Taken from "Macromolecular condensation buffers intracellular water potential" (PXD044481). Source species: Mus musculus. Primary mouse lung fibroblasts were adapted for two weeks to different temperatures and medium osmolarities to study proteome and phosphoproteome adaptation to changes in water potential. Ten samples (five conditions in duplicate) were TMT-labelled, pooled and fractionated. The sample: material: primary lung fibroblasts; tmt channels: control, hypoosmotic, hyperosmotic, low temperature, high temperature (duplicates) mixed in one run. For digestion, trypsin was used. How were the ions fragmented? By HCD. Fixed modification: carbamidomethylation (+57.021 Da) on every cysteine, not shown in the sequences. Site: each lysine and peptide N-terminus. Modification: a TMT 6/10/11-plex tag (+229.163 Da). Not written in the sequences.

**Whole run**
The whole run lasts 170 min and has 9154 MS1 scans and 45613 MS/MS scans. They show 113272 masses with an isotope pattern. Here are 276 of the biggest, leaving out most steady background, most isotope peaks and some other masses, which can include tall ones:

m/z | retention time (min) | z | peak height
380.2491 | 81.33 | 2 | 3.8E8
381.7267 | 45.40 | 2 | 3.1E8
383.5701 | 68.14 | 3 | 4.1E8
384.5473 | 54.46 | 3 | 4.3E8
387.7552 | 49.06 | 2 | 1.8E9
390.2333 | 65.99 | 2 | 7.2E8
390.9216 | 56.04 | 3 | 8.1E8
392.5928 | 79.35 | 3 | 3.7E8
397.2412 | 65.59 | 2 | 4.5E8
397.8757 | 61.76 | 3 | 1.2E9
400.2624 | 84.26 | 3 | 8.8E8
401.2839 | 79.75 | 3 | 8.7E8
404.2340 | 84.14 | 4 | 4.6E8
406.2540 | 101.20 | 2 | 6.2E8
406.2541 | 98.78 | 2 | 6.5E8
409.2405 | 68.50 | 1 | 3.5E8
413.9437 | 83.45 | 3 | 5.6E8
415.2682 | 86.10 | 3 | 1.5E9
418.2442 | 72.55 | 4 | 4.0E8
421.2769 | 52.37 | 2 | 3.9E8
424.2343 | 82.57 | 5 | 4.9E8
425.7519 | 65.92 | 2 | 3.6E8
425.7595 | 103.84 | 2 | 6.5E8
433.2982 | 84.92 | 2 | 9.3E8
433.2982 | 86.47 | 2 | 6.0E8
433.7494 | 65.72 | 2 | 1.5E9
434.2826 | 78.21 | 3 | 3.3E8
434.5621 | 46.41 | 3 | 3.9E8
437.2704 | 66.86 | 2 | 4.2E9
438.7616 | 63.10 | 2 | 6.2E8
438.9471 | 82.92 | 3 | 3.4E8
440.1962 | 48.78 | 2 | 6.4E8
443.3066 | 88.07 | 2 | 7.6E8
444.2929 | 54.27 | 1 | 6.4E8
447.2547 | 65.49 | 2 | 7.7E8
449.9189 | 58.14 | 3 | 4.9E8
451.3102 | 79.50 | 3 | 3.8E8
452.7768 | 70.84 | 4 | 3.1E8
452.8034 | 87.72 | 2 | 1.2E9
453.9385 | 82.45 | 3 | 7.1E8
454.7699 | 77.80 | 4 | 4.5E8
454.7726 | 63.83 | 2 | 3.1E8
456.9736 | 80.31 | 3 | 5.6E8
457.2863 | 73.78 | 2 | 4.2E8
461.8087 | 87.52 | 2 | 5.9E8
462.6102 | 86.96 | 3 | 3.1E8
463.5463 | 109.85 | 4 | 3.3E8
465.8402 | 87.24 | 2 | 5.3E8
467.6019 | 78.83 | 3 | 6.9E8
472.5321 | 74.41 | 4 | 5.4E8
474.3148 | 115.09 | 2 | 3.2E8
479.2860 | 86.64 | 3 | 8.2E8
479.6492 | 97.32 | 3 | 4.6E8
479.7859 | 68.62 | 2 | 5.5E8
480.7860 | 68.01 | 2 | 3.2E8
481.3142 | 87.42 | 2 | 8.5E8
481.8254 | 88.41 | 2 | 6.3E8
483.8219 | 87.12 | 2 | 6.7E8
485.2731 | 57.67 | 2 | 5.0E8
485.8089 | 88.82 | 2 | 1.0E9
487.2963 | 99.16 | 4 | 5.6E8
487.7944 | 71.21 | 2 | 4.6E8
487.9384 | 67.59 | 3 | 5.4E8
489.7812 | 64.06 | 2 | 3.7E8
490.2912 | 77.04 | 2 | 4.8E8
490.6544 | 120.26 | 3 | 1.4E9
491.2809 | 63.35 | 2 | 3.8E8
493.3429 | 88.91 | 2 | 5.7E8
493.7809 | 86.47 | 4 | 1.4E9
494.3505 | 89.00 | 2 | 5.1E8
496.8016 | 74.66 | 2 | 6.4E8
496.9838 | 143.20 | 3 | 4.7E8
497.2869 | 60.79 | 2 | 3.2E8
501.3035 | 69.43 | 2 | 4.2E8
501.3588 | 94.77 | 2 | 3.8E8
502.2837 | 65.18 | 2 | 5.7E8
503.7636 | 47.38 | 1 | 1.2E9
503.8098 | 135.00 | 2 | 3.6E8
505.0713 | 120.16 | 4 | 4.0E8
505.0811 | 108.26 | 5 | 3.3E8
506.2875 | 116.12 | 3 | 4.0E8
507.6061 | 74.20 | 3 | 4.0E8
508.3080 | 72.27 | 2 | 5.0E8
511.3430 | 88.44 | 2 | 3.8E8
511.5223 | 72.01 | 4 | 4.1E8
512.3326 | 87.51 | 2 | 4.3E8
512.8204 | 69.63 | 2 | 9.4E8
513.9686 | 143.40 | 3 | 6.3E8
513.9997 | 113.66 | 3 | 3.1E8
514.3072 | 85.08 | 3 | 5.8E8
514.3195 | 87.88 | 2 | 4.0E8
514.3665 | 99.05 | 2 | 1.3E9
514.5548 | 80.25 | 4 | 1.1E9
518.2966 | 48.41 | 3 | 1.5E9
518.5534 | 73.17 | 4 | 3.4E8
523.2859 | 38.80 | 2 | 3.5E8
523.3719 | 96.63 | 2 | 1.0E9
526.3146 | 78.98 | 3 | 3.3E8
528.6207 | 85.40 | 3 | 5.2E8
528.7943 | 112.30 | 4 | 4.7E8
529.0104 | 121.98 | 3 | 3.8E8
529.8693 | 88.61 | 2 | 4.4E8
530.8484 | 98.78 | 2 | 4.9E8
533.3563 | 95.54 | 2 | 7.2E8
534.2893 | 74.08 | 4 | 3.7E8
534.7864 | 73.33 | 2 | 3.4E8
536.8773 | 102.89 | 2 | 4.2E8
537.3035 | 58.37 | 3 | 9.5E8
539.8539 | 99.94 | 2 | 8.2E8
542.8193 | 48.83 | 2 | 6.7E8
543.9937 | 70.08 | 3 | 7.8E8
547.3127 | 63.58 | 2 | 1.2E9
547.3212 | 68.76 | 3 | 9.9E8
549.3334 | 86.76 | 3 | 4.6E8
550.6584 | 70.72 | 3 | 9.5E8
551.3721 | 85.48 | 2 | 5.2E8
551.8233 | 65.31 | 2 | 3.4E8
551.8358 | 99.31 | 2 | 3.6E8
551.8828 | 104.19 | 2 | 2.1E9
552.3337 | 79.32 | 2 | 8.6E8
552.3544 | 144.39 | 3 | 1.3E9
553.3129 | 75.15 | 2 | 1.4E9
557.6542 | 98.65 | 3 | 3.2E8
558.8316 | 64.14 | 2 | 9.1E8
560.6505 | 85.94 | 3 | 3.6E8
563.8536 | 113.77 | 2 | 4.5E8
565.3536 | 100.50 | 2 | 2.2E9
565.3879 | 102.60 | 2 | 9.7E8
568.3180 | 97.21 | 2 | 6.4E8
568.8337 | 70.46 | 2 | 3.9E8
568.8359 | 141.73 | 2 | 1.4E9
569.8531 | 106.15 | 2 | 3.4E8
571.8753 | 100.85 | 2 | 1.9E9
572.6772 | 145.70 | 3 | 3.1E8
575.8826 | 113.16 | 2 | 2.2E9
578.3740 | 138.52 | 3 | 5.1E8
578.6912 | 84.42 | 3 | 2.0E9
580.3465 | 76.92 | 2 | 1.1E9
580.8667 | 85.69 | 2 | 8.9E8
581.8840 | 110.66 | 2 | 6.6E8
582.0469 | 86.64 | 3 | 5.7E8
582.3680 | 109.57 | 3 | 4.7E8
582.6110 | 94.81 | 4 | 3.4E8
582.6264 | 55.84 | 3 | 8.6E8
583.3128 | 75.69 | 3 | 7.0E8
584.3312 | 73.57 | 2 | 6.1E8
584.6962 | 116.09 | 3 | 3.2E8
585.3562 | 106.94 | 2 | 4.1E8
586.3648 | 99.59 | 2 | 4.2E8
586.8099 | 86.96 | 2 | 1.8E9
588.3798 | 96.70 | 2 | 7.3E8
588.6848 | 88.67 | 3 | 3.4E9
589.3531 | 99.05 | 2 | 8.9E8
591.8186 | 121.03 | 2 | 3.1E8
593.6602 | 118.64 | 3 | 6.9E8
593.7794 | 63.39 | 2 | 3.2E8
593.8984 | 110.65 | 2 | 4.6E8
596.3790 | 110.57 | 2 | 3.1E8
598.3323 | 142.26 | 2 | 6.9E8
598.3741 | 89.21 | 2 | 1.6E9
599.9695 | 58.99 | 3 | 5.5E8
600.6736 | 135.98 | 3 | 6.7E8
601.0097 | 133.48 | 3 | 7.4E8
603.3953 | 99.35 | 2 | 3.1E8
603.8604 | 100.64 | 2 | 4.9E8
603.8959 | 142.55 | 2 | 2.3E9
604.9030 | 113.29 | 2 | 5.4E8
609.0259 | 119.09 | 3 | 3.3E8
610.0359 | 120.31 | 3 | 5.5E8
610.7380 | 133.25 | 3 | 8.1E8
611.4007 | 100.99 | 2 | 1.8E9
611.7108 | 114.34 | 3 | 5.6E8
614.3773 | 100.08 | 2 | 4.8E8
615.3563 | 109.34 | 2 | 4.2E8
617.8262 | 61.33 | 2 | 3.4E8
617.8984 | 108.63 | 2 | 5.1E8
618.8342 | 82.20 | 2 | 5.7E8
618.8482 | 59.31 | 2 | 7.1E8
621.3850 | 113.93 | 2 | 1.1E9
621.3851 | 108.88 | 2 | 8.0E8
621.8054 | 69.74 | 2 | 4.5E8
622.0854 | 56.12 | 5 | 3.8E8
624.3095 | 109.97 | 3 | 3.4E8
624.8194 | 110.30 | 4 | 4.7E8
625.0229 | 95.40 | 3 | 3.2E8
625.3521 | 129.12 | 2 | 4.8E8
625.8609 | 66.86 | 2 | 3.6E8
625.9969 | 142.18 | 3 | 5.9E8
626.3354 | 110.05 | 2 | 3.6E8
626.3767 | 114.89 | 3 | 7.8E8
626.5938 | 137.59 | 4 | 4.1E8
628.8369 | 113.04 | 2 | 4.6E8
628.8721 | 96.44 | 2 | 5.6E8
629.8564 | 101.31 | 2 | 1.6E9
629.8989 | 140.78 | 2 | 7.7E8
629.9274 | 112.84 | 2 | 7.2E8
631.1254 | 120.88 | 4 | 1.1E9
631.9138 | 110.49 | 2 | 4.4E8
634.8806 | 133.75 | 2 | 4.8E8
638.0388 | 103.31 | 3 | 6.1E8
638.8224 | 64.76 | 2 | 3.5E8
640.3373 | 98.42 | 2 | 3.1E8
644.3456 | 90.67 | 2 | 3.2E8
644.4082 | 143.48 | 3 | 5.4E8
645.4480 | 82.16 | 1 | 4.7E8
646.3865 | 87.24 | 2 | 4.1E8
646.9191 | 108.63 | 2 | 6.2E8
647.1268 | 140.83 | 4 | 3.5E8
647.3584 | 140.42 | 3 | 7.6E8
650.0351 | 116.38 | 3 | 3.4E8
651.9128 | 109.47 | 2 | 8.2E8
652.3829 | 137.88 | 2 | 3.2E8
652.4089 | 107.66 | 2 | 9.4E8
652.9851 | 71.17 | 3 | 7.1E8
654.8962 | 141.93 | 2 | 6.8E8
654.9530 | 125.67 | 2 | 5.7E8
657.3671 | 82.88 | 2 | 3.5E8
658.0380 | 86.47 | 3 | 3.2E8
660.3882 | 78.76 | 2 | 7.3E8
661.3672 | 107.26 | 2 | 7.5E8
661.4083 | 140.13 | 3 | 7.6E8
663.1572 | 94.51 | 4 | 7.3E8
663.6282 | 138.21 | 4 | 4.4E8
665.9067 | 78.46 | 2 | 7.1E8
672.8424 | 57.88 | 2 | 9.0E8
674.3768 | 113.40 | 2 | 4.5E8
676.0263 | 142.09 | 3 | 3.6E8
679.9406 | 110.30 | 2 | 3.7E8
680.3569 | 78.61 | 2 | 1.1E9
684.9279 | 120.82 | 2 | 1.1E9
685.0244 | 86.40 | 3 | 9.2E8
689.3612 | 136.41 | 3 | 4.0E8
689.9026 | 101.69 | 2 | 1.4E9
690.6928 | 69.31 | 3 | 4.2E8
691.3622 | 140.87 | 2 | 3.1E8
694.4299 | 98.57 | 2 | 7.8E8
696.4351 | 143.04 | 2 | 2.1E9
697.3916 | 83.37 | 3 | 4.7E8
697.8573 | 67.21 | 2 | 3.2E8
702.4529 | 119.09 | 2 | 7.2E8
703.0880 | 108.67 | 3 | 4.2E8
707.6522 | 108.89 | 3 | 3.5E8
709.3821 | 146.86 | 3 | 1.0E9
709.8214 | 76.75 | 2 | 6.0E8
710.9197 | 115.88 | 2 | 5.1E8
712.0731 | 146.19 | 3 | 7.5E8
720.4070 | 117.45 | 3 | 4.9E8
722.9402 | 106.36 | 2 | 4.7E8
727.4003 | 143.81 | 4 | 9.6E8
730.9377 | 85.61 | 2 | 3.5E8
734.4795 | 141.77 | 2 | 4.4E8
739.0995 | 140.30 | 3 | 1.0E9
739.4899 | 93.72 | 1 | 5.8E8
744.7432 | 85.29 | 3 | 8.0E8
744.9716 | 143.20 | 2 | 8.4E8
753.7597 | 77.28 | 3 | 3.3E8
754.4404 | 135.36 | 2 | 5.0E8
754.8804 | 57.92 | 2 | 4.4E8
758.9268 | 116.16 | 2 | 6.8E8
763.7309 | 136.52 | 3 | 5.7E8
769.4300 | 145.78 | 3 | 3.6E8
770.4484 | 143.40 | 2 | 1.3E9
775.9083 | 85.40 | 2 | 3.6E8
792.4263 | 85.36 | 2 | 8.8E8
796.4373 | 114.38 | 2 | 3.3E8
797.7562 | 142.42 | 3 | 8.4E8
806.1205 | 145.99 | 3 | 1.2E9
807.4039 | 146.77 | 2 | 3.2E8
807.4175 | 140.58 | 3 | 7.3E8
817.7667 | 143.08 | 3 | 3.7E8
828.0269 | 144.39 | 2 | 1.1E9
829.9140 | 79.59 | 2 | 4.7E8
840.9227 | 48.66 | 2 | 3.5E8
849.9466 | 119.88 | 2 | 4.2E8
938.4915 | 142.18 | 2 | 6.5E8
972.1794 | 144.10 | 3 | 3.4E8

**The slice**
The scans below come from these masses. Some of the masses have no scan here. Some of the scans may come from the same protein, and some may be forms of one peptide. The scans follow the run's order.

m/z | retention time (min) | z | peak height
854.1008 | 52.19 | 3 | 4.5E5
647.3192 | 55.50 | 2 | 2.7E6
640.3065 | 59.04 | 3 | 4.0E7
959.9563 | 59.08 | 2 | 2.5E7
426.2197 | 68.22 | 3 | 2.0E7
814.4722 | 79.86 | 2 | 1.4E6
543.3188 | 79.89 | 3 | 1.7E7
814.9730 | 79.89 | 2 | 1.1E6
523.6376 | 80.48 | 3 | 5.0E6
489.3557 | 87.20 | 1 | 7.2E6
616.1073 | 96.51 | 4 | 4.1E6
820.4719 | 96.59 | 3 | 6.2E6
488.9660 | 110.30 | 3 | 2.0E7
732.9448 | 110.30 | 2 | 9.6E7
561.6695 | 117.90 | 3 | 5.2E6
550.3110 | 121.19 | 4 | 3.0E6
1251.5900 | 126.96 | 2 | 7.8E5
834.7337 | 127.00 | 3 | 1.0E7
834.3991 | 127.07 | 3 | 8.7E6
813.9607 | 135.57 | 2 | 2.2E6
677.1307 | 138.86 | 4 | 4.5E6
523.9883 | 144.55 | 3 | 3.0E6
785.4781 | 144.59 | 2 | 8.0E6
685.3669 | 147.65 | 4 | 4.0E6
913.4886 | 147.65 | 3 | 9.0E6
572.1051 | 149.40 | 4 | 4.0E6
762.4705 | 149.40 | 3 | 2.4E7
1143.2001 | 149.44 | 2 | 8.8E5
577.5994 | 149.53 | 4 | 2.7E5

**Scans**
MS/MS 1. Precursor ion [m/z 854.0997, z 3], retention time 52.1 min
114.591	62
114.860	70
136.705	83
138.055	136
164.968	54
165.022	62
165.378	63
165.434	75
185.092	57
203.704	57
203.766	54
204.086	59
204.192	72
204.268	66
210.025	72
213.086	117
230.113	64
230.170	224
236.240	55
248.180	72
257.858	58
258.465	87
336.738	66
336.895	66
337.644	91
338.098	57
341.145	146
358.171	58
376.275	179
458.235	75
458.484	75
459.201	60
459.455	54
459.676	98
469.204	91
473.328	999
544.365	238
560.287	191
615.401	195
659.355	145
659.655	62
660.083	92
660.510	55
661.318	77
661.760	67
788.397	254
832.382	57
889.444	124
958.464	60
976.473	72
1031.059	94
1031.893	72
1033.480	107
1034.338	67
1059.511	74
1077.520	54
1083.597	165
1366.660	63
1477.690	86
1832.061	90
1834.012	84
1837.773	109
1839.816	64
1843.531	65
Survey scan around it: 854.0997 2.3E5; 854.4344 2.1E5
Fragment ions:
mz,ion
376.275,y1
473.328,y2
544.365,y3
615.401,y4
1083.597,y8
560.287,b3
659.355,b4
788.397,b5
889.444,b6
976.473,b7
1077.520,b8
1477.690,b12
958.464,b7-H2O
1059.511,b8-H2O
185.092,int PD-CO
213.086,int PD
341.145,int QPD
469.204,int QPDQ
230.170,whole tag
Candidates, best first:
* SNEVETSTTNGQPDQQAAPK (99%)
From: Disabled homolog 2 (Dab2, P98078)

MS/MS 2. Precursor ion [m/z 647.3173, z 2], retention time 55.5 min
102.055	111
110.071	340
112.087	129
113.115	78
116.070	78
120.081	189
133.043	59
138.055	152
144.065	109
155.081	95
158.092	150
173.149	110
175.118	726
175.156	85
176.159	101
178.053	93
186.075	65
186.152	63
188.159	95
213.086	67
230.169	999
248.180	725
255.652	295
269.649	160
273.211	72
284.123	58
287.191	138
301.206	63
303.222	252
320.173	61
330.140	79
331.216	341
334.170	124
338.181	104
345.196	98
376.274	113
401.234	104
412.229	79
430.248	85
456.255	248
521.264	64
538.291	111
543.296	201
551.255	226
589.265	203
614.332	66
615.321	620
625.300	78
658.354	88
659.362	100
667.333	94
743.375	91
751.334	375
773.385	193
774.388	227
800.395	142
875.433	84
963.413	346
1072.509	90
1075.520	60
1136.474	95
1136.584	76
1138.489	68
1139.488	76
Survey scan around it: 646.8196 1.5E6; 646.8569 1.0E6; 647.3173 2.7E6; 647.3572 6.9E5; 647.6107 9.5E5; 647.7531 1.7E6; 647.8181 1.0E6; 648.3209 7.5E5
Fragment ions:
mz,ion
175.118,y1
551.255,y5
751.334,y7
963.413,y9
331.216,b1
543.296,b3
614.332,b4
743.375,b5
800.395,b6
158.092,y1-NH3
330.140,y3-NH3
303.222,a1
284.123,int PDA
102.055,imm(E)
112.087,imm(R-NH3)
120.081,imm(F)
230.169,whole tag
Candidates, best first:
* TPDAEGFGDR (99%)
From: Ankyrin repeat domain-containing protein 27 (Ankrd27, Q3UMR0)

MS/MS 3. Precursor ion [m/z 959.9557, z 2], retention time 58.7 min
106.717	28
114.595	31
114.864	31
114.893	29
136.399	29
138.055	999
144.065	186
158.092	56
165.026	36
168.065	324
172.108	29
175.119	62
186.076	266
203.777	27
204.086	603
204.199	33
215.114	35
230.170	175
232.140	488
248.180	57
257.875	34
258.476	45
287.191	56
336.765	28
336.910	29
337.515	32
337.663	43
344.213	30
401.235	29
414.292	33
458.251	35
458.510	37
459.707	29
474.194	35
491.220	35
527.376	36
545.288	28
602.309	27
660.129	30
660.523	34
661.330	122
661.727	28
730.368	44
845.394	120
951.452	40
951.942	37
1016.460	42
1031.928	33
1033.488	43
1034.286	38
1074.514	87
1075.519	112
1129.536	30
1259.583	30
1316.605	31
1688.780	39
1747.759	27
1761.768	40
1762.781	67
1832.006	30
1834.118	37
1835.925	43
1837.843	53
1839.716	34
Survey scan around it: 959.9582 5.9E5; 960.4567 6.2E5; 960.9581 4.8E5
Fragment ions:
mz,ion
175.119,y1
232.140,y2
491.220,y5
661.330,y7
1074.514,y11
287.191,b1
344.213,b2
401.235,b3
458.251,b4
545.288,b5
602.309,b6
730.368,b7
845.394,b8
1016.460,b10
1129.536,b11
158.092,y1-NH3
215.114,y2-NH3
474.194,y5-NH3
230.170,whole tag
1075.519,y11 13C
Candidates, best first:
* GGGGSGQDNGLEGLGSDGR (99%)
From: U1 small nuclear ribonucleoprotein 70 kDa (Snrnp70, Q62376)

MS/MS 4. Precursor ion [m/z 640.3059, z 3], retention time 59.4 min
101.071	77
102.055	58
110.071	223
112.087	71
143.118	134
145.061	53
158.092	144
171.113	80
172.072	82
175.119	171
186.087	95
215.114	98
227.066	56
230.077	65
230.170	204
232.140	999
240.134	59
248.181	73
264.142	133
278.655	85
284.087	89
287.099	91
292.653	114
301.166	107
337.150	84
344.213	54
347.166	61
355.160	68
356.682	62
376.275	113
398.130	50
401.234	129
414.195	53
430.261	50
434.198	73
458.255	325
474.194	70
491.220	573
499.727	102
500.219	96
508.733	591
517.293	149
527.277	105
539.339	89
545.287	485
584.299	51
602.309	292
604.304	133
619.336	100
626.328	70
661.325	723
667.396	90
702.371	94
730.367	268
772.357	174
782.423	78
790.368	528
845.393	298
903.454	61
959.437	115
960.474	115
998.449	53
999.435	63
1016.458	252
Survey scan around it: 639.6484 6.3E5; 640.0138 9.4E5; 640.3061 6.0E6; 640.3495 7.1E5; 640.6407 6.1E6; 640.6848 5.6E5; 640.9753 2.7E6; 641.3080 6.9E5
The same neutral mass as scan 3, in a different charge state. The peaks in common include that scan's b6, b7, b8, b10, y1, y2, y5 and y7.
Fragment ions:
mz,ion
175.119,y1
232.140,y2
347.166,y3
434.198,y4
491.220,y5
604.304,y6
661.325,y7
790.368,y8
903.454,y9
960.474,y10
344.213,b2
401.234,b3
458.255,b4
545.287,b5
602.309,b6
730.367,b7
845.393,b8
959.437,b9
1016.458,b10
158.092,y1-NH3
215.114,y2-NH3
474.194,y5-NH3
772.357,y8-H2O
527.277,b5-H2O
584.299,b6-H2O
998.449,b10-H2O
999.435,b10-NH3
430.261,a4
517.293,a5
702.371,a7
143.118,int GL-CO
145.061,int GS
171.113,int GL
172.072,int NG
186.087,int GQ
230.077,int DN
287.099,int DNG
414.195,int NGLE
101.071,imm(Q)
102.055,imm(E)
112.087,imm(R-NH3)
230.170,whole tag
Candidates, best first:
* GGGGSGQDNGLEGLGSDGR (99%)
From: U1 small nuclear ribonucleoprotein 70 kDa (Snrnp70, Q62376)

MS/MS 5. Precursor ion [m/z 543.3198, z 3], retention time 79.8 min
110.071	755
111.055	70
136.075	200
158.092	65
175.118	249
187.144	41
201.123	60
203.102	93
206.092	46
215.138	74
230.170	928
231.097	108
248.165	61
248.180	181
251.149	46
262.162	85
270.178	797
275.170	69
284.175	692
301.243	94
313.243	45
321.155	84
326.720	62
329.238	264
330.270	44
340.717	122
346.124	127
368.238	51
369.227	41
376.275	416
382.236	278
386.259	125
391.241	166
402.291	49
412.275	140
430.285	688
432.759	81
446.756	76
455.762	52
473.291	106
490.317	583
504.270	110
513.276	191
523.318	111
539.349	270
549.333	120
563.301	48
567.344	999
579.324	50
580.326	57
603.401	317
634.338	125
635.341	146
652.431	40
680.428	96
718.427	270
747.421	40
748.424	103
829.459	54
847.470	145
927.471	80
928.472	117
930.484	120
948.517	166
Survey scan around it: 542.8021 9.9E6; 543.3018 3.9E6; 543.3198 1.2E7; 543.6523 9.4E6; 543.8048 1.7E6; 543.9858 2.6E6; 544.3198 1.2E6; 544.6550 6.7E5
Fragment ions:
mz,ion
376.275,y1
490.317,y2
603.401,y3
718.427,y4
847.470,y5
948.517,y6
329.238,b1
430.285,b2
567.344,b3
284.175,b3 2+
680.428,b4
340.717,b4 2+
391.241,b5 2+
455.762,b6 2+
513.276,b7 2+
473.291,y2-NH3
829.459,y5-H2O
412.275,b2-H2O
549.333,b3-H2O
275.170,b3-H2O 2+
382.236,b5-H2O 2+
446.756,b6-H2O 2+
504.270,b7-H2O 2+
301.243,a1
402.291,a2
539.349,a3
652.431,a4
187.144,int LT-CO
203.102,int TE-CO
215.138,int LT
231.097,int TE
251.149,int HL
346.124,int TED
110.071,imm(H)
230.170,whole tag
Candidates, best first:
* VTHLTEDLNK (99%)
From: Early endosome antigen 1 (Eea1, Q8BL66)
Apparently also in the isolation window: FEGAIYR, 2+, precursor 542.80. Ions: y1 175.118, b3 563.301, y5 579.324, b4 634.338, b5 747.421

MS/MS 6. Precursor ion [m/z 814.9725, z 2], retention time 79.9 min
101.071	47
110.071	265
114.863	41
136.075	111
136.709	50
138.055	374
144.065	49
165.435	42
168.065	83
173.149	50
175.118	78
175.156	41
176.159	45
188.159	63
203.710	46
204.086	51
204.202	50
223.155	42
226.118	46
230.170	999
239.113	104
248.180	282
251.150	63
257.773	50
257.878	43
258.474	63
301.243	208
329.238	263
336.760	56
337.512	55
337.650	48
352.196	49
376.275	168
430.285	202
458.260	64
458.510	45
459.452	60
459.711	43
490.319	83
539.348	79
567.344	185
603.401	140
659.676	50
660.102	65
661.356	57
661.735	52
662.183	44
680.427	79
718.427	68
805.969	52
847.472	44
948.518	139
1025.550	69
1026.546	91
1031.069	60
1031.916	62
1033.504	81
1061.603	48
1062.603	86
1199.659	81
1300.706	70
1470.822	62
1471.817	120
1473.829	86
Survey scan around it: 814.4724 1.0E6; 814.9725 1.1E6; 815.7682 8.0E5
Fragment ions:
mz,ion
376.275,y1
490.319,y2
603.401,y3
718.427,y4
847.472,y5
948.518,y6
1061.603,y7
329.238,b1
430.285,b2
567.344,b3
680.427,b4
1025.550,b7
301.243,a1
539.348,a3
352.196,int THL
110.071,imm(H)
230.170,whole tag
1026.546,b7 13C
1062.603,y7 13C
Candidates, best first:
* VTHLTEDLNK at M+1 (99%)
From: Early endosome antigen 1 (Eea1, Q8BL66)

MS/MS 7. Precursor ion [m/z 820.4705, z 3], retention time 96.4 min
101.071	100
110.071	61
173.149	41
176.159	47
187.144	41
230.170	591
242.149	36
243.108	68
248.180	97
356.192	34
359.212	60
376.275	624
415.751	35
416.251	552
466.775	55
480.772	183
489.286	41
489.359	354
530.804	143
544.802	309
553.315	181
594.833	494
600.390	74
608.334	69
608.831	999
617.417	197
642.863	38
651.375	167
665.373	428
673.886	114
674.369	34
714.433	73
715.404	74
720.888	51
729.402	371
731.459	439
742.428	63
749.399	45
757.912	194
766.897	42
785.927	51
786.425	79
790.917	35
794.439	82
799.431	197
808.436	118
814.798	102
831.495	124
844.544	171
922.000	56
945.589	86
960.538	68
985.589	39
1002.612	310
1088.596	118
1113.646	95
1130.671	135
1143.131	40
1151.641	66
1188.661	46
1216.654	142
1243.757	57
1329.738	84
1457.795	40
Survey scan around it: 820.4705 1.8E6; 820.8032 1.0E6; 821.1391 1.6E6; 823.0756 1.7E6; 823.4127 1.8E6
Fragment ions:
mz,ion
376.275,y1
489.359,y2
617.417,y3
731.459,y4
844.544,y5
945.589,y6
1002.612,y7
1130.671,y8
1243.757,y9
359.212,b1
831.495,b3
416.251,b3 2+
960.538,b4
480.772,b4 2+
1088.596,b5
544.802,b5 2+
1216.654,b6
608.831,b6 2+
1329.738,b7
665.373,b7 2+
1457.795,b8
729.402,b8 2+
757.912,b9 2+
808.436,b10 2+
922.000,b12 2+
600.390,y3-NH3
714.433,y4-NH3
985.589,y7-NH3
1113.646,y8-NH3
720.888,b8-NH3 2+
749.399,b9-NH3 2+
799.431,b10-H2O 2+
1188.661,a6
814.798,prec-NH3 3+
242.149,int QL
243.108,int NQ
356.192,int INQ
101.071,imm(Q)
230.170,whole tag
Candidates, best first:
* EKDEQQLQGTINQLK (99%)
From: Early endosome antigen 1 (Eea1, Q8BL66)

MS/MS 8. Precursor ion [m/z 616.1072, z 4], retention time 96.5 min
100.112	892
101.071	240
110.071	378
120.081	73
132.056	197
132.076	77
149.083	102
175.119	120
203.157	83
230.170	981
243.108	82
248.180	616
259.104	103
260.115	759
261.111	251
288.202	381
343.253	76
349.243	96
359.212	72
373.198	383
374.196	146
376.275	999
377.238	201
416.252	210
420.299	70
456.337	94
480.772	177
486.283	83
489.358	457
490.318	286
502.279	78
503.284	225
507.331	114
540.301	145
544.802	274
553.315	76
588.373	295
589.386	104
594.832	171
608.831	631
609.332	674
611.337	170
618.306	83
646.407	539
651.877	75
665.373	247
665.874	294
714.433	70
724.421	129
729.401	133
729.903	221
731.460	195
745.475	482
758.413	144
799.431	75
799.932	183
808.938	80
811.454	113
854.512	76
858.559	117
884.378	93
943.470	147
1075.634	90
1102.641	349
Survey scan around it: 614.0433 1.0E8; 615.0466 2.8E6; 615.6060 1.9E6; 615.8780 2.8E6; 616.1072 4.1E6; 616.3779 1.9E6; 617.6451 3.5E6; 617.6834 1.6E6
Fragment ions:
mz,ion
376.275,y1
489.358,y2
731.460,y4
359.212,b1
416.252,b3 2+
480.772,b4 2+
544.802,b5 2+
608.831,b6 2+
665.373,b7 2+
729.401,b8 2+
714.433,y4-NH3
799.431,b10-H2O 2+
101.071,imm(Q)
230.170,whole tag
609.332,b6 2+ 13C
665.874,b7 2+ 13C
729.903,b8 2+ 13C
799.932,b10-H2O 2+ 13C
Candidates, best first:
* EKDEQQLQGTINQLK at M+2 (98%)
From: Early endosome antigen 1 (Eea1, Q8BL66)

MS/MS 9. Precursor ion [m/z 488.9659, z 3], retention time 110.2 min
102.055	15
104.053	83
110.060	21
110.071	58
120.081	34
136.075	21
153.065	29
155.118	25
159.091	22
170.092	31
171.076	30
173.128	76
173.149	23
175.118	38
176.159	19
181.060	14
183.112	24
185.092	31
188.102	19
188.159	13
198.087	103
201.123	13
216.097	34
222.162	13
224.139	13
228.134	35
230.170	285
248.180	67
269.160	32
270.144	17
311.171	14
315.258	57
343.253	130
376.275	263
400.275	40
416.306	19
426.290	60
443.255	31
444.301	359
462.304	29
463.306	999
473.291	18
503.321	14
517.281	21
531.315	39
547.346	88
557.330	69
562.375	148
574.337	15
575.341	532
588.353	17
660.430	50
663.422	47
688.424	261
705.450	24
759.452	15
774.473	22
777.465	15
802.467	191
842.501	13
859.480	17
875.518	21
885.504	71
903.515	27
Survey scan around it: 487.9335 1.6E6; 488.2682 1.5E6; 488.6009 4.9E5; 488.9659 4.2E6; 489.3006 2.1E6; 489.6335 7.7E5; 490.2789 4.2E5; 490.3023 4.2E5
Fragment ions:
mz,ion
376.275,y1
463.306,y2
562.375,y3
663.422,y4
777.465,y5
343.253,b1
444.301,b2
575.341,b3
688.424,b4
802.467,b5
903.515,b6
759.452,y5-H2O
426.290,b2-H2O
557.330,b3-H2O
885.504,b6-H2O
315.258,a1
416.306,a2
547.346,a3
660.430,a4
774.473,a5
875.518,a6
173.128,int TV-CO
183.112,int TV-H2O
188.102,int NT-CO
198.087,int NT-H2O
201.123,int TV
216.097,int NT
228.134,int LN
104.053,imm(M)
230.170,whole tag
Candidates, best first:
* LTMLNTVSK (99%)
From: Endophilin-A2 (Sh3gl1, Q62419)

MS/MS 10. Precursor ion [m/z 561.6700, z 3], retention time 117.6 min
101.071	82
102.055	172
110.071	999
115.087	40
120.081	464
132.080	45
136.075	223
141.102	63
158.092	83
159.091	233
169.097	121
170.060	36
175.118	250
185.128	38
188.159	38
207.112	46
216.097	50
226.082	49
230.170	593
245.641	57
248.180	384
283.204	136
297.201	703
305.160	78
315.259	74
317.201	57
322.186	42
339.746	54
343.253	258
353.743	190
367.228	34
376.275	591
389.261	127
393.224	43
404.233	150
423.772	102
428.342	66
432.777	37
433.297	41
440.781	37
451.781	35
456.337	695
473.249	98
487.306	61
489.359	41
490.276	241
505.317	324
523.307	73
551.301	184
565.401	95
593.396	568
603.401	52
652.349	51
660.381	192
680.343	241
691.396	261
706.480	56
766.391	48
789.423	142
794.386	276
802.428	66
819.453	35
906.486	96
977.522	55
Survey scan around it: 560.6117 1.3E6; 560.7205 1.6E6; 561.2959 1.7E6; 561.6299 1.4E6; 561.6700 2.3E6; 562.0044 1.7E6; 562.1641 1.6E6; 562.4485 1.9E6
Fragment ions:
mz,ion
376.275,y1
505.317,y2
691.396,y3
819.453,y4
906.486,y5
977.522,y6
343.253,b1
456.337,b2
593.396,b3
297.201,b3 2+
706.480,b4
353.743,b4 2+
389.261,b5 2+
432.777,b6 2+
487.306,y2-H2O
802.428,y4-NH3
423.772,b6-H2O 2+
315.259,a1
428.342,a2
565.401,a3
185.128,int LA
216.097,int SQ
322.186,int HLA
101.071,imm(Q)
102.055,imm(E)
110.071,imm(H)
159.091,imm(W)
230.170,whole tag
Candidates, best first:
* LIHLASQWEK (99%)
From: Coiled-coil domain-containing protein 22 (Ccdc22, Q9JIG7)

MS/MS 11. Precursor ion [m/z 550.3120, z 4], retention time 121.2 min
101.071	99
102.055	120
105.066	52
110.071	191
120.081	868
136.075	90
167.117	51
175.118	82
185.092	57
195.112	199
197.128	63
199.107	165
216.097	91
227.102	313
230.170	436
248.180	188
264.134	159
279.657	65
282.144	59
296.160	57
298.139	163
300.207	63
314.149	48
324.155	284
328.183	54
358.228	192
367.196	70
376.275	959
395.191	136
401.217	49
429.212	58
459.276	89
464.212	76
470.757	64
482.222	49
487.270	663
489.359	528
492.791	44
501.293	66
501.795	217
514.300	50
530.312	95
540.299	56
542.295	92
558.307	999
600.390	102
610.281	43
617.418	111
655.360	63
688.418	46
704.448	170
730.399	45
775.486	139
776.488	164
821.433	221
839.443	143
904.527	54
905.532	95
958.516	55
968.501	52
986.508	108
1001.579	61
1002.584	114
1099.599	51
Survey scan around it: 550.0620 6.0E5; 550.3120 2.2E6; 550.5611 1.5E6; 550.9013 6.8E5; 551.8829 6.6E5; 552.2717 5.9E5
Fragment ions: none made
Candidates, best first: no reliable match

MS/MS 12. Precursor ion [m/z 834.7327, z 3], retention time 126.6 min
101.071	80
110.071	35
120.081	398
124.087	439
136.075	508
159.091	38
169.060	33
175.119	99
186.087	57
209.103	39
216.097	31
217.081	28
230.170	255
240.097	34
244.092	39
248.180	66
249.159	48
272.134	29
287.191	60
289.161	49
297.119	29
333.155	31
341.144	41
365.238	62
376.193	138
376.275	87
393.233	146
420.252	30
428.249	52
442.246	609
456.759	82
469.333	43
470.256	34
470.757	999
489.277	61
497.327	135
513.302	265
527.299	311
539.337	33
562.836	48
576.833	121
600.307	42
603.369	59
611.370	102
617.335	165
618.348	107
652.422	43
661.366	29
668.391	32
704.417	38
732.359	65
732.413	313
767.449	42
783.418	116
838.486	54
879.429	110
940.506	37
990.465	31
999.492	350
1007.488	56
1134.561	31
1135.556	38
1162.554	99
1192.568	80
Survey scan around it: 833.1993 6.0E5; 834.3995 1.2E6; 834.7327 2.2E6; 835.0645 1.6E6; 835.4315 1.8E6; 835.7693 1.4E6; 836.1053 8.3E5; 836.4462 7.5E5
Fragment ions:
mz,ion
175.119,y1
289.161,y2
376.193,y3
489.277,y4
617.335,y5
732.359,y6
879.429,y7
1007.488,y8
1135.556,y9
1192.568,y10
287.191,b1
497.327,b3
611.370,b4
668.391,b5
783.418,b6
999.492,b8
1162.554,b9
272.134,y2-NH3
600.307,y5-NH3
990.465,y8-NH3
469.333,a3
1134.561,a9
333.155,int FGQ
101.071,imm(Q)
120.081,imm(F)
136.075,imm(Y)
230.170,whole tag
Candidates, best first:
* GPLNGDTDYFGQQFDQLSNR at M+1 (99%)
From: Disabled homolog 2 (Dab2, P98078)

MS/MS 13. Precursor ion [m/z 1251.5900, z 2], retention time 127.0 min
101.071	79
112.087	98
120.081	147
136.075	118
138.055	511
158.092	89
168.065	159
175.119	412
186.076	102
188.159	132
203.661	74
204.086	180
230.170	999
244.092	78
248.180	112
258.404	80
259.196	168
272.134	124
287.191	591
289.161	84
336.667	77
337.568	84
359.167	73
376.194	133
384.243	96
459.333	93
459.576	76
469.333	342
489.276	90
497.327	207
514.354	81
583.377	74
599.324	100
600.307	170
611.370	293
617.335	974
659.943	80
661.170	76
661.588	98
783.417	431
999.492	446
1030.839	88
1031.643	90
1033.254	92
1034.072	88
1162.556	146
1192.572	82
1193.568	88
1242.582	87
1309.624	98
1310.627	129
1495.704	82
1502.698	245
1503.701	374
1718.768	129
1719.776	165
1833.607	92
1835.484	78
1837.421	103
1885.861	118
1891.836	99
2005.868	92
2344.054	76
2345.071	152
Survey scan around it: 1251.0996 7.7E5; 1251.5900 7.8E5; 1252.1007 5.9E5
Fragment ions:
mz,ion
175.119,y1
289.161,y2
376.194,y3
489.276,y4
617.335,y5
287.191,b1
384.243,b2
497.327,b3
611.370,b4
783.417,b6
999.492,b8
1162.556,b9
1309.624,b10
158.092,y1-NH3
272.134,y2-NH3
359.167,y3-NH3
599.324,y5-H2O
600.307,y5-NH3
259.196,a1
469.333,a3
583.377,a4
1242.582,prec-H2O 2+
244.092,int DQ
101.071,imm(Q)
112.087,imm(R-NH3)
120.081,imm(F)
136.075,imm(Y)
230.170,whole tag
1310.627,b10 13C
Candidates, best first:
* GPLNGDTDYFGQ[Deamidated]QFDQLSNR (60%)
* GPLNGDTDYFGQQFDQLSNR at M+1 (20%)
* GPLNGDTDYFGQQ[Deamidated]FDQLSNR (15%)
From: Disabled homolog 2 (Dab2, P98078)

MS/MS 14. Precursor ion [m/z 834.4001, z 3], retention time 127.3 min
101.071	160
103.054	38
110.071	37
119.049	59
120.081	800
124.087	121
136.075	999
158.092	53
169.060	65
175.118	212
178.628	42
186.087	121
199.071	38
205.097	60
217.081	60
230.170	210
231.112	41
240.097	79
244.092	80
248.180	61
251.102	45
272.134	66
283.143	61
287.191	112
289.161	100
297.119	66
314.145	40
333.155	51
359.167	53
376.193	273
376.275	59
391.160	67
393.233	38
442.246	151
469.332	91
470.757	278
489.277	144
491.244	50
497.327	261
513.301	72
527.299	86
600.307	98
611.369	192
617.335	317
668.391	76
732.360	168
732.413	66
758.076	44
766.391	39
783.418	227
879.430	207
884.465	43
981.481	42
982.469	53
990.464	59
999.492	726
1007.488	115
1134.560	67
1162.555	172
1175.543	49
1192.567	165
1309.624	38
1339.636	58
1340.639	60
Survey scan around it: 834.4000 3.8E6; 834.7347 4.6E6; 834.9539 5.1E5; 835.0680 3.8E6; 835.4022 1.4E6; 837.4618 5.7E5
Fragment ions:
mz,ion
175.118,y1
289.161,y2
376.193,y3
489.277,y4
617.335,y5
732.360,y6
879.430,y7
1007.488,y8
1192.567,y10
1339.636,y11
287.191,b1
497.327,b3
611.369,b4
668.391,b5
783.418,b6
884.465,b7
999.492,b8
1162.555,b9
1309.624,b10
158.092,y1-NH3
272.134,y2-NH3
359.167,y3-NH3
600.307,y5-NH3
990.464,y8-NH3
1175.543,y10-NH3
766.391,b6-NH3
981.481,b8-H2O
982.469,b8-NH3
469.332,a3
1134.560,a9
186.087,int GQ
199.071,int DT-H2O
205.097,int FG
217.081,int DT
244.092,int DQ
314.145,int GQQ
333.155,int FGQ
391.160,int QFD
101.071,imm(Q)
120.081,imm(F)
136.075,imm(Y)
230.170,whole tag
1340.639,y11 13C
Candidates, best first:
* GPLNGDTDYFGQQFDQLSNR (99%)
From: Disabled homolog 2 (Dab2, P98078)

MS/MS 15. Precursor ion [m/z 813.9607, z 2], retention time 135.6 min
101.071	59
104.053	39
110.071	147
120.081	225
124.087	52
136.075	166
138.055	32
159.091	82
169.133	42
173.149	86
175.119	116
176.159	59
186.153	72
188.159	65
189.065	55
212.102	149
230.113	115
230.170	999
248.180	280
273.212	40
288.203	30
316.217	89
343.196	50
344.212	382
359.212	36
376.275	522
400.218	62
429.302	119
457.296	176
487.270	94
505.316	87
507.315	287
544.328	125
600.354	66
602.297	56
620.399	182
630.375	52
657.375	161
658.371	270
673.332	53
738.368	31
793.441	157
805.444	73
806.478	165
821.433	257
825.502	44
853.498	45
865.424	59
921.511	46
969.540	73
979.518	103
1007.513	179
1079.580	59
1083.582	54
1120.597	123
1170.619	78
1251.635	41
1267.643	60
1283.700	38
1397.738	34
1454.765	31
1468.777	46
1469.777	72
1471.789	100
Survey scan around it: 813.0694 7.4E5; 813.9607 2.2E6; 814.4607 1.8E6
Fragment ions:
mz,ion
376.275,y1
507.315,y2
620.399,y3
806.478,y4
969.540,y5
1083.582,y6
1170.619,y7
1283.700,y8
344.212,b1
457.296,b2
544.328,b3
658.371,b4
821.433,b5
1007.513,b6
1120.597,b7
1251.635,b8
316.217,a1
429.302,a2
630.375,a4
793.441,a5
979.518,a6
805.444,prec-NH3 2+
104.053,imm(M)
136.075,imm(Y)
159.091,imm(W)
230.170,whole tag
Candidates, best first:
* NLSNYWLMK (90%)
From: Thymocyte nuclear protein 1 (Thyn1, Q91YJ3)

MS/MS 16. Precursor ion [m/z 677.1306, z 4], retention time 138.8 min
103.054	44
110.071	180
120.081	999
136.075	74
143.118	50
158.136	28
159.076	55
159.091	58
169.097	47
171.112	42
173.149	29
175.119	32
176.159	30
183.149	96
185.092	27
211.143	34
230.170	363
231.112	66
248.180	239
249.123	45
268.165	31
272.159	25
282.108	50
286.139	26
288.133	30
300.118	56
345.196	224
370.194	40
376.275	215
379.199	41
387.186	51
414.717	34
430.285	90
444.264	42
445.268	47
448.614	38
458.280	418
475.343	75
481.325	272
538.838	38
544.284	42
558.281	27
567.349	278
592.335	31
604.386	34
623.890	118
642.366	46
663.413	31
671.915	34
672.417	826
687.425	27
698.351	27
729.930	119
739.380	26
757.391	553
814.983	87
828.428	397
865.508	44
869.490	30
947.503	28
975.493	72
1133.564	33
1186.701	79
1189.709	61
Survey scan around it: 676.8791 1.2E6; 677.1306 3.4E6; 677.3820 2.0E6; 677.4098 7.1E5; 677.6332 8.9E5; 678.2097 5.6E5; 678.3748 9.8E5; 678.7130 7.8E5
Fragment ions:
mz,ion
376.275,y1
475.343,y2
604.386,y3
481.325,y4 2+
538.838,y5 2+
567.349,y6 2+
623.890,y7 2+
672.417,y8 2+
448.614,y8 3+
729.930,y9 2+
814.983,y11 2+
865.508,y12 2+
345.196,b1
458.280,b2
642.366,b4
757.391,b5
828.428,b6
975.493,b7
1133.564,b9
663.413,y8-H2O 2+
739.380,b5-H2O
430.285,a2
947.503,a7
143.118,int GL-CO
159.076,int TG
171.112,int GL
183.149,int IP-CO
185.092,int PS
211.143,int IP
231.112,int FT-H2O
249.123,int FT
268.165,int PLG
272.159,int TGL
282.108,int PSD-H2O
286.139,int GLD
300.118,int PSD
387.186,int TGLD
869.490,int PLGDKE
120.081,imm(F)
230.170,whole tag
Candidates, best first:
* DIPSDAFTGLDPLGDKEVK at M+1 (99%)
From: Disabled homolog 2 (Dab2, P98078)

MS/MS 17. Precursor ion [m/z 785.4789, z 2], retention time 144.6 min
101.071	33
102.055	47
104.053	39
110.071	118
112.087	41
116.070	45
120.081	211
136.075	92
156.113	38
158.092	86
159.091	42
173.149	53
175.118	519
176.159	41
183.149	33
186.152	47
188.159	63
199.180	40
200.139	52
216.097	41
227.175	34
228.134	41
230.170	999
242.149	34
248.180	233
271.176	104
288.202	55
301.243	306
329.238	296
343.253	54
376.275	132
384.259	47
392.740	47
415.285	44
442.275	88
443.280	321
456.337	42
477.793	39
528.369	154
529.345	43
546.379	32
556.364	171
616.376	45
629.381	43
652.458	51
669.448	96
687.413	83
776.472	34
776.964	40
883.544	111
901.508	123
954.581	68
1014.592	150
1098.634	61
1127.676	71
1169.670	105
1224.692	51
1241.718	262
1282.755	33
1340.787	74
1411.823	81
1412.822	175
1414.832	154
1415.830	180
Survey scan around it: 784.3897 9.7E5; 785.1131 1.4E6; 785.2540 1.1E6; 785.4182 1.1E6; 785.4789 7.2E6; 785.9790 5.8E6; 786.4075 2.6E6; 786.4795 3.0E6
Fragment ions:
mz,ion
175.118,y1
288.202,y2
529.345,y5
616.376,y6
687.413,y7
901.508,y9
1014.592,y10
1127.676,y11
1241.718,y12
329.238,b1
443.280,b2
556.364,b3
669.448,b4
883.544,b6
954.581,b7
1098.634,b9
1169.670,b10
1282.755,b11
158.092,y1-NH3
271.176,y2-NH3
384.259,y3-NH3
1224.692,y12-NH3
301.243,a1
415.285,a2
528.369,a3
776.472,prec-H2O 2+
776.964,prec-NH3 2+
199.180,int IL-CO
200.139,int NI-CO
216.097,int ASG
227.175,int IL
228.134,int NI
242.149,int GAL
112.087,imm(R-NH3)
230.170,whole tag
Candidates, best first:
* VNILDVASGALLR (99%)
From: Transducin beta-like protein 3 (Tbl3, Q8C4J7)

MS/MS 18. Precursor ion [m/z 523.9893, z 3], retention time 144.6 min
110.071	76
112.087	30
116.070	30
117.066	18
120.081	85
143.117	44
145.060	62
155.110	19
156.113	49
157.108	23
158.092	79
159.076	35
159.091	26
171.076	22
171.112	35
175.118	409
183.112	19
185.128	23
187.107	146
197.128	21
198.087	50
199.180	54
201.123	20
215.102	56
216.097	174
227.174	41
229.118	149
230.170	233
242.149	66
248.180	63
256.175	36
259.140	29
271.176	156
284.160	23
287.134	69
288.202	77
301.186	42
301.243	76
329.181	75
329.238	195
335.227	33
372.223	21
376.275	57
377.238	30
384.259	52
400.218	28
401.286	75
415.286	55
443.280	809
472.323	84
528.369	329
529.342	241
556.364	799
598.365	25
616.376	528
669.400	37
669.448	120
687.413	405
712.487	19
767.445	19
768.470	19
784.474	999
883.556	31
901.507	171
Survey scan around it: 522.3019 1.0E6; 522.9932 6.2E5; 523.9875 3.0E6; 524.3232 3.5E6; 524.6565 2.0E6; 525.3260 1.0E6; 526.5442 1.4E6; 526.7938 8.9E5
Same neutral mass as scan 17, at another charge and at about the same time. Recurring here: that scan's b3, b4, y1, y2, y5, y6, y7 and y9.
Fragment ions:
mz,ion
175.118,y1
288.202,y2
401.286,y3
472.323,y4
529.342,y5
616.376,y6
687.413,y7
901.507,y9
329.238,b1
443.280,b2
556.364,b3
669.448,b4
784.474,b5
157.108,y1-H2O
158.092,y1-NH3
271.176,y2-NH3
384.259,y3-NH3
598.365,y6-H2O
669.400,y7-H2O
768.470,y8-H2O
767.445,b5-NH3
301.243,a1
415.286,a2
528.369,a3
117.066,int SG-CO
143.117,int VA-CO
145.060,int SG
159.076,int AS
171.112,int VA
185.128,int AL
187.107,int DV-CO
198.087,int ASG-H2O
199.180,int IL-CO
201.123,int LD-CO
215.102,int DV
216.097,int ASG
227.174,int IL
229.118,int LD
242.149,int GAL
287.134,int ASGA
329.181,int SGAL
112.087,imm(R-NH3)
230.170,whole tag
Candidates, best first:
* VNILDVASGALLR (99%)
From: Transducin beta-like protein 3 (Tbl3, Q8C4J7)

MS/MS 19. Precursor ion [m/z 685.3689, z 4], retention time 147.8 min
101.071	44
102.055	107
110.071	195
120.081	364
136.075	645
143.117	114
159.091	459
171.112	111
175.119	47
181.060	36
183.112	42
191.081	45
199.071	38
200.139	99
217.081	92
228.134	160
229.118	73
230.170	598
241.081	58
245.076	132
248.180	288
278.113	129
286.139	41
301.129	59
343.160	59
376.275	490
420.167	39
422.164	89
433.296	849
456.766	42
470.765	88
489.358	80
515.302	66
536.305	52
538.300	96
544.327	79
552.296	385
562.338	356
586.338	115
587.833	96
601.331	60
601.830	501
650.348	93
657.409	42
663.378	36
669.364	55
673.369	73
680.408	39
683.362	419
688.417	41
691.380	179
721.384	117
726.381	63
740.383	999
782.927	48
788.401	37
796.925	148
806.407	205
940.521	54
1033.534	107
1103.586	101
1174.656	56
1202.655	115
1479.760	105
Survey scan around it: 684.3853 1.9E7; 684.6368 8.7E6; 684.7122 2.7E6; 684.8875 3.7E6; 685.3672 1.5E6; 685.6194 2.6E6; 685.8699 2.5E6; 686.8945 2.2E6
Fragment ions:
mz,ion
376.275,y1
433.296,y2
562.338,y3
691.380,y4
806.407,y5
1033.534,y8
680.408,b3
940.521,b5
470.765,b5 2+
1103.586,b6
552.296,b6 2+
1202.655,b7
601.830,b7 2+
683.362,b8 2+
1479.760,b9
740.383,b9 2+
796.925,b10 2+
544.327,y3-H2O
673.369,y4-H2O
788.401,y5-H2O
663.378,b3-NH3
1174.656,a7
143.117,int IG-CO
171.112,int IG
200.139,int NI-CO
217.081,int DE-CO
228.134,int NI
229.118,int LD
245.076,int DE
278.113,int YN
286.139,int GLD
343.160,int GGLD
102.055,imm(E)
120.081,imm(F)
136.075,imm(Y)
230.170,whole tag
Candidates, best first:
* RFFPYYVYNIIGGLDEEGK (99%)
From: Proteasome subunit beta type-1 (Psmb1, O09061)

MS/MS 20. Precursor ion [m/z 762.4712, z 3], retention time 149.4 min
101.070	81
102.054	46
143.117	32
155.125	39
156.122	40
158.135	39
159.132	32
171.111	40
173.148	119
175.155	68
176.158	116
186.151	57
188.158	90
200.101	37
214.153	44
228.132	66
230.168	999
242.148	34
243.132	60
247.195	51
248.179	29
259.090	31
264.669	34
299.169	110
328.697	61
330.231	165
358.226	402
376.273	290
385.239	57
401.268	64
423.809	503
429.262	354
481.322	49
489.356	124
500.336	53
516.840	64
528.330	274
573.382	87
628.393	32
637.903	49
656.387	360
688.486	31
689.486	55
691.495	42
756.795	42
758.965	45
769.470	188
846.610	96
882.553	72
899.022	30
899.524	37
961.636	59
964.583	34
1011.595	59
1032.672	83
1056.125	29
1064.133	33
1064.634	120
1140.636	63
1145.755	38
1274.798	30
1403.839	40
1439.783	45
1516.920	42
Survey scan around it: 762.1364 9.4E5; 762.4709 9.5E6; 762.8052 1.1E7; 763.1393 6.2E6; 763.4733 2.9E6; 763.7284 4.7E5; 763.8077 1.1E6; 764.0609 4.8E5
Fragment ions:
mz,ion
376.273,y1
489.356,y2
846.610,y3
423.809,y3 2+
961.636,y4
481.322,y4 2+
1032.672,y5
516.840,y5 2+
1145.755,y6
573.382,y6 2+
1274.798,y7
637.903,y7 2+
1403.839,y8
1516.920,y9
758.965,y9 2+
964.583,y13 2+
358.226,b1
429.262,b2
528.330,b3
656.387,b4
769.470,b5
882.553,b6
1011.595,b7
1140.636,b8
1439.783,b11
899.022,b12 2+
330.231,a1
401.268,a2
500.336,a3
628.393,a4
756.795,prec-NH3 3+
143.117,int AV-CO
171.111,int AV
214.153,int QI-CO
228.132,int VQ
242.148,int QI
243.132,int LE
259.090,int EE
299.169,int AVQ
101.070,imm(Q)
102.054,imm(E)
230.168,whole tag
899.524,b12 2+ 13C
Candidates, best first:
* QAVQILEELADKLK (99%)
From: Endophilin-A2 (Sh3gl1, Q62419)

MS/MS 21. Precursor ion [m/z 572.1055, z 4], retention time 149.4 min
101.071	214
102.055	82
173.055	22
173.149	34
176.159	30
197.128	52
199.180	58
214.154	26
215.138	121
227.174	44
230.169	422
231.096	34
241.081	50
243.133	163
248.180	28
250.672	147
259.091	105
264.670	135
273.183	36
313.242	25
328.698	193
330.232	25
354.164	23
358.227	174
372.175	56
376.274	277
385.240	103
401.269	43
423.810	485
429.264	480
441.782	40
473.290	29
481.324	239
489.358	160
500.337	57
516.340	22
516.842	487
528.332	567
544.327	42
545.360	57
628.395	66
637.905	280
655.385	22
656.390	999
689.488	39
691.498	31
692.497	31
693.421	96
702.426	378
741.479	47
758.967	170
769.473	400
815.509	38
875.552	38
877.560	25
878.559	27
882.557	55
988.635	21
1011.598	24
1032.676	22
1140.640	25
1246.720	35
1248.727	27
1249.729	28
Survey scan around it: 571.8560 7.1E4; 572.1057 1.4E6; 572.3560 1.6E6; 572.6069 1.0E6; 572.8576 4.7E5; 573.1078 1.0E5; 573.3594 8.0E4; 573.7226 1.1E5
The same neutral mass as scan 20, at another charge and at about the same time. The peaks in common include that scan's y1, y2, y3 2+, y4 2+, y5, y5 2+, y7 2+ and y9 2+.
Fragment ions:
mz,ion
376.274,y1
489.358,y2
423.810,y3 2+
481.324,y4 2+
1032.676,y5
516.842,y5 2+
637.905,y7 2+
702.426,y8 2+
758.967,y9 2+
815.509,y10 2+
358.227,b1
429.264,b2
528.332,b3
656.390,b4
769.473,b5
882.557,b6
1011.598,b7
1140.640,b8
693.421,y8-H2O 2+
330.232,a1
401.269,a2
500.337,a3
628.395,a4
741.479,a5
199.180,int IL-CO
215.138,int LE-CO
227.174,int IL
231.096,int EE-CO
241.081,int EE-H2O
243.133,int LE
259.091,int EE
354.164,int LEE-H2O
372.175,int LEE
473.290,int DK
544.327,int ADK
101.071,imm(Q)
102.055,imm(E)
230.169,whole tag
Candidates, best first:
* QAVQILEELADKLK (99%)
From: Endophilin-A2 (Sh3gl1, Q62419)

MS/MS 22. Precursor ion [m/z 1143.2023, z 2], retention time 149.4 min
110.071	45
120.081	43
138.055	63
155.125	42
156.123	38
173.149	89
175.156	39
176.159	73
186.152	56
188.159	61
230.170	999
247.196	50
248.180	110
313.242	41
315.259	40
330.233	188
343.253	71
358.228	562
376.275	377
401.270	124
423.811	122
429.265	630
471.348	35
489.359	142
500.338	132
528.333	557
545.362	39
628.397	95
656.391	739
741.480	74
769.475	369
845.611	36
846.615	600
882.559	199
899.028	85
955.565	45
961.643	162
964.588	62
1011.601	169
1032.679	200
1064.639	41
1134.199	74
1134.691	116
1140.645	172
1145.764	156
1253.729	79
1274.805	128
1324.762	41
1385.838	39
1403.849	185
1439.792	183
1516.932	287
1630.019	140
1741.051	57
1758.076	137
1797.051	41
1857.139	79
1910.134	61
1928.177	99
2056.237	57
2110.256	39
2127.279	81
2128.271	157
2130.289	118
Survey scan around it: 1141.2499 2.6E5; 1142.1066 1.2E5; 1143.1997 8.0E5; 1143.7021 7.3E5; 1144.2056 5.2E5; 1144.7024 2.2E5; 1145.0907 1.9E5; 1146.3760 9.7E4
Same neutral mass as scan 20, in a different charge state and at about the same time. Recurring here: scan 20's y3, y4, y5, y6, y7, y8, y9 and y13 2+.
Fragment ions:
mz,ion
376.275,y1
489.359,y2
846.615,y3
961.643,y4
1032.679,y5
1145.764,y6
1274.805,y7
1403.849,y8
1516.932,y9
1630.019,y10
1758.076,y11
1857.139,y12
1928.177,y13
964.588,y13 2+
358.228,b1
429.265,b2
528.333,b3
656.391,b4
769.475,b5
882.559,b6
1011.601,b7
1140.645,b8
1253.729,b9
1324.762,b10
1439.792,b11
1797.051,b12
899.028,b12 2+
1910.134,b13
955.565,b13 2+
471.348,y2-H2O
1385.838,y8-H2O
1741.051,y11-NH3
330.233,a1
401.270,a2
500.338,a3
628.397,a4
741.480,a5
1134.199,prec-H2O 2+
1134.691,prec-NH3 2+
230.170,whole tag
Candidates, best first:
* QAVQILEELADKLK (99%)
From: Endophilin-A2 (Sh3gl1, Q62419)

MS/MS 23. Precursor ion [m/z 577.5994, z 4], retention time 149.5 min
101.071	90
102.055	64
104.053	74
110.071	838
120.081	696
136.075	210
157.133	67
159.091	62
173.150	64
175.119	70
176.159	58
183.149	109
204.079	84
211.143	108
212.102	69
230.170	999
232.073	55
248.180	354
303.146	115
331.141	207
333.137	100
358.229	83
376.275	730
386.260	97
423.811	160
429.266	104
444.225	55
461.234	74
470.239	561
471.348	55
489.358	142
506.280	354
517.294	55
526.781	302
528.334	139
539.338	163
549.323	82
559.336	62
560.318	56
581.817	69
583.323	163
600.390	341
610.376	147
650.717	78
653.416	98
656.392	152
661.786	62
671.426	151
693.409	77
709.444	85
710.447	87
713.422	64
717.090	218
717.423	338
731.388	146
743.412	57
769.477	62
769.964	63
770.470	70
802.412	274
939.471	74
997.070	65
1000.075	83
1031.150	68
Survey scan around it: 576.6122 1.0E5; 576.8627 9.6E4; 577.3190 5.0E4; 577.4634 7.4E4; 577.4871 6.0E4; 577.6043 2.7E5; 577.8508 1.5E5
Relative to scan 21, the neutral mass is about 21.98 Da heavier. The peaks in common include scan 21's b1, b2, b3, b4, b5, y1, y2 and y3 2+. Moved by the same mass, divided by the ion's charge: that scan's y8 2+ to 713.422, y9 2+ to 769.964.
Fragment ions:
mz,ion
376.275,y1
489.358,y2
423.811,y3 2+
713.422,y8 2+
769.964,y9 2+
358.229,b1
429.266,b2
528.334,b3
656.392,b4
769.477,b5
471.348,y2-H2O
101.071,imm(Q)
102.055,imm(E)
230.170,whole tag
770.470,y9 2+ 13C
Candidates, best first:
* QAVQILEELADKLK with a sodium ion in place of a proton (+21.982 Da) (unlocalised) (90%)
From: Endophilin-A2 (Sh3gl1, Q62419)

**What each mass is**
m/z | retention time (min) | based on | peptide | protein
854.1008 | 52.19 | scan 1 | SNEVETSTTNGQPDQQAAPK | Dab2
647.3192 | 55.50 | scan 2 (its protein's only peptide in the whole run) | TPDAEGFGDR | Ankrd27 (rests on one peptide)
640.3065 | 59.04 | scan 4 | GGGGSGQDNGLEGLGSDGR | Snrnp70
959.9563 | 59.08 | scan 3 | GGGGSGQDNGLEGLGSDGR | Snrnp70
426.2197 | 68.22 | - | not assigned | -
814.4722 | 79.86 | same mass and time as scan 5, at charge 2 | VTHLTEDLNK | Eea1
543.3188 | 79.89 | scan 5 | VTHLTEDLNK | Eea1
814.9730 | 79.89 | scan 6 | VTHLTEDLNK at M+1 | Eea1
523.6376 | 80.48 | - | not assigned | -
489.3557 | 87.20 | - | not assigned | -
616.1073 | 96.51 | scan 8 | EKDEQQLQGTINQLK at M+2 | Eea1
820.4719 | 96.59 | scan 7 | EKDEQQLQGTINQLK | Eea1
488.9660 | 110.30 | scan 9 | LTMLNTVSK | Sh3gl1
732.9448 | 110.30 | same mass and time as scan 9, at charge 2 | LTMLNTVSK | Sh3gl1
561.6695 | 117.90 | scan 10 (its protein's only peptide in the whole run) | LIHLASQWEK | Ccdc22 (rests on one peptide)
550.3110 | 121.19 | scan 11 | not assigned | -
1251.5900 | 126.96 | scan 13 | GPLNGDTDYFGQ[Deamidated]QFDQLSNR (modification uncertain) | Dab2
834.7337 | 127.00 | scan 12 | GPLNGDTDYFGQQFDQLSNR at M+1 | Dab2
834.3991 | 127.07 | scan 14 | GPLNGDTDYFGQQFDQLSNR | Dab2
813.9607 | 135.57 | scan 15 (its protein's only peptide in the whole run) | NLSNYWLMK | Thyn1 (rests on one peptide)
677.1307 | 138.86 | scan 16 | DIPSDAFTGLDPLGDKEVK at M+1 | Dab2
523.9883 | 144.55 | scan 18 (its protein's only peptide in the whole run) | VNILDVASGALLR | Tbl3 (rests on one peptide)
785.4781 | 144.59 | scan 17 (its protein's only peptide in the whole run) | VNILDVASGALLR | Tbl3 (rests on one peptide)
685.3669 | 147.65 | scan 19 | RFFPYYVYNIIGGLDEEGK | Psmb1
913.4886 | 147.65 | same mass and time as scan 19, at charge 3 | RFFPYYVYNIIGGLDEEGK | Psmb1
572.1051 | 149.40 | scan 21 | QAVQILEELADKLK | Sh3gl1
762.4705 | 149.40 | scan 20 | QAVQILEELADKLK | Sh3gl1
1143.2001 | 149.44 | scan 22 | QAVQILEELADKLK | Sh3gl1
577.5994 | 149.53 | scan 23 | QAVQILEELADKLK and a sodium ion in place of a proton (+21.982 Da), position not fixed by the fragments | Sh3gl1

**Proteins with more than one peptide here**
- Scans 1, 12, 13, 14 and 16: 3 peptides of Disabled homolog 2 (Dab2, P98078). These scans cover residues 2-21, 334-353 and 629-647 of its 766 residues.
- Scans 5, 6, 7 and 8: 2 peptides of Early endosome antigen 1 (Eea1, Q8BL66). These scans cover residues 193-202 and 951-965 of its 1411 residues.
- Scans 9, 20, 21, 22 and 23: 2 peptides of Endophilin-A2 (Sh3gl1, Q62419). These scans cover residues 68-76 and 228-241 of its 368 residues.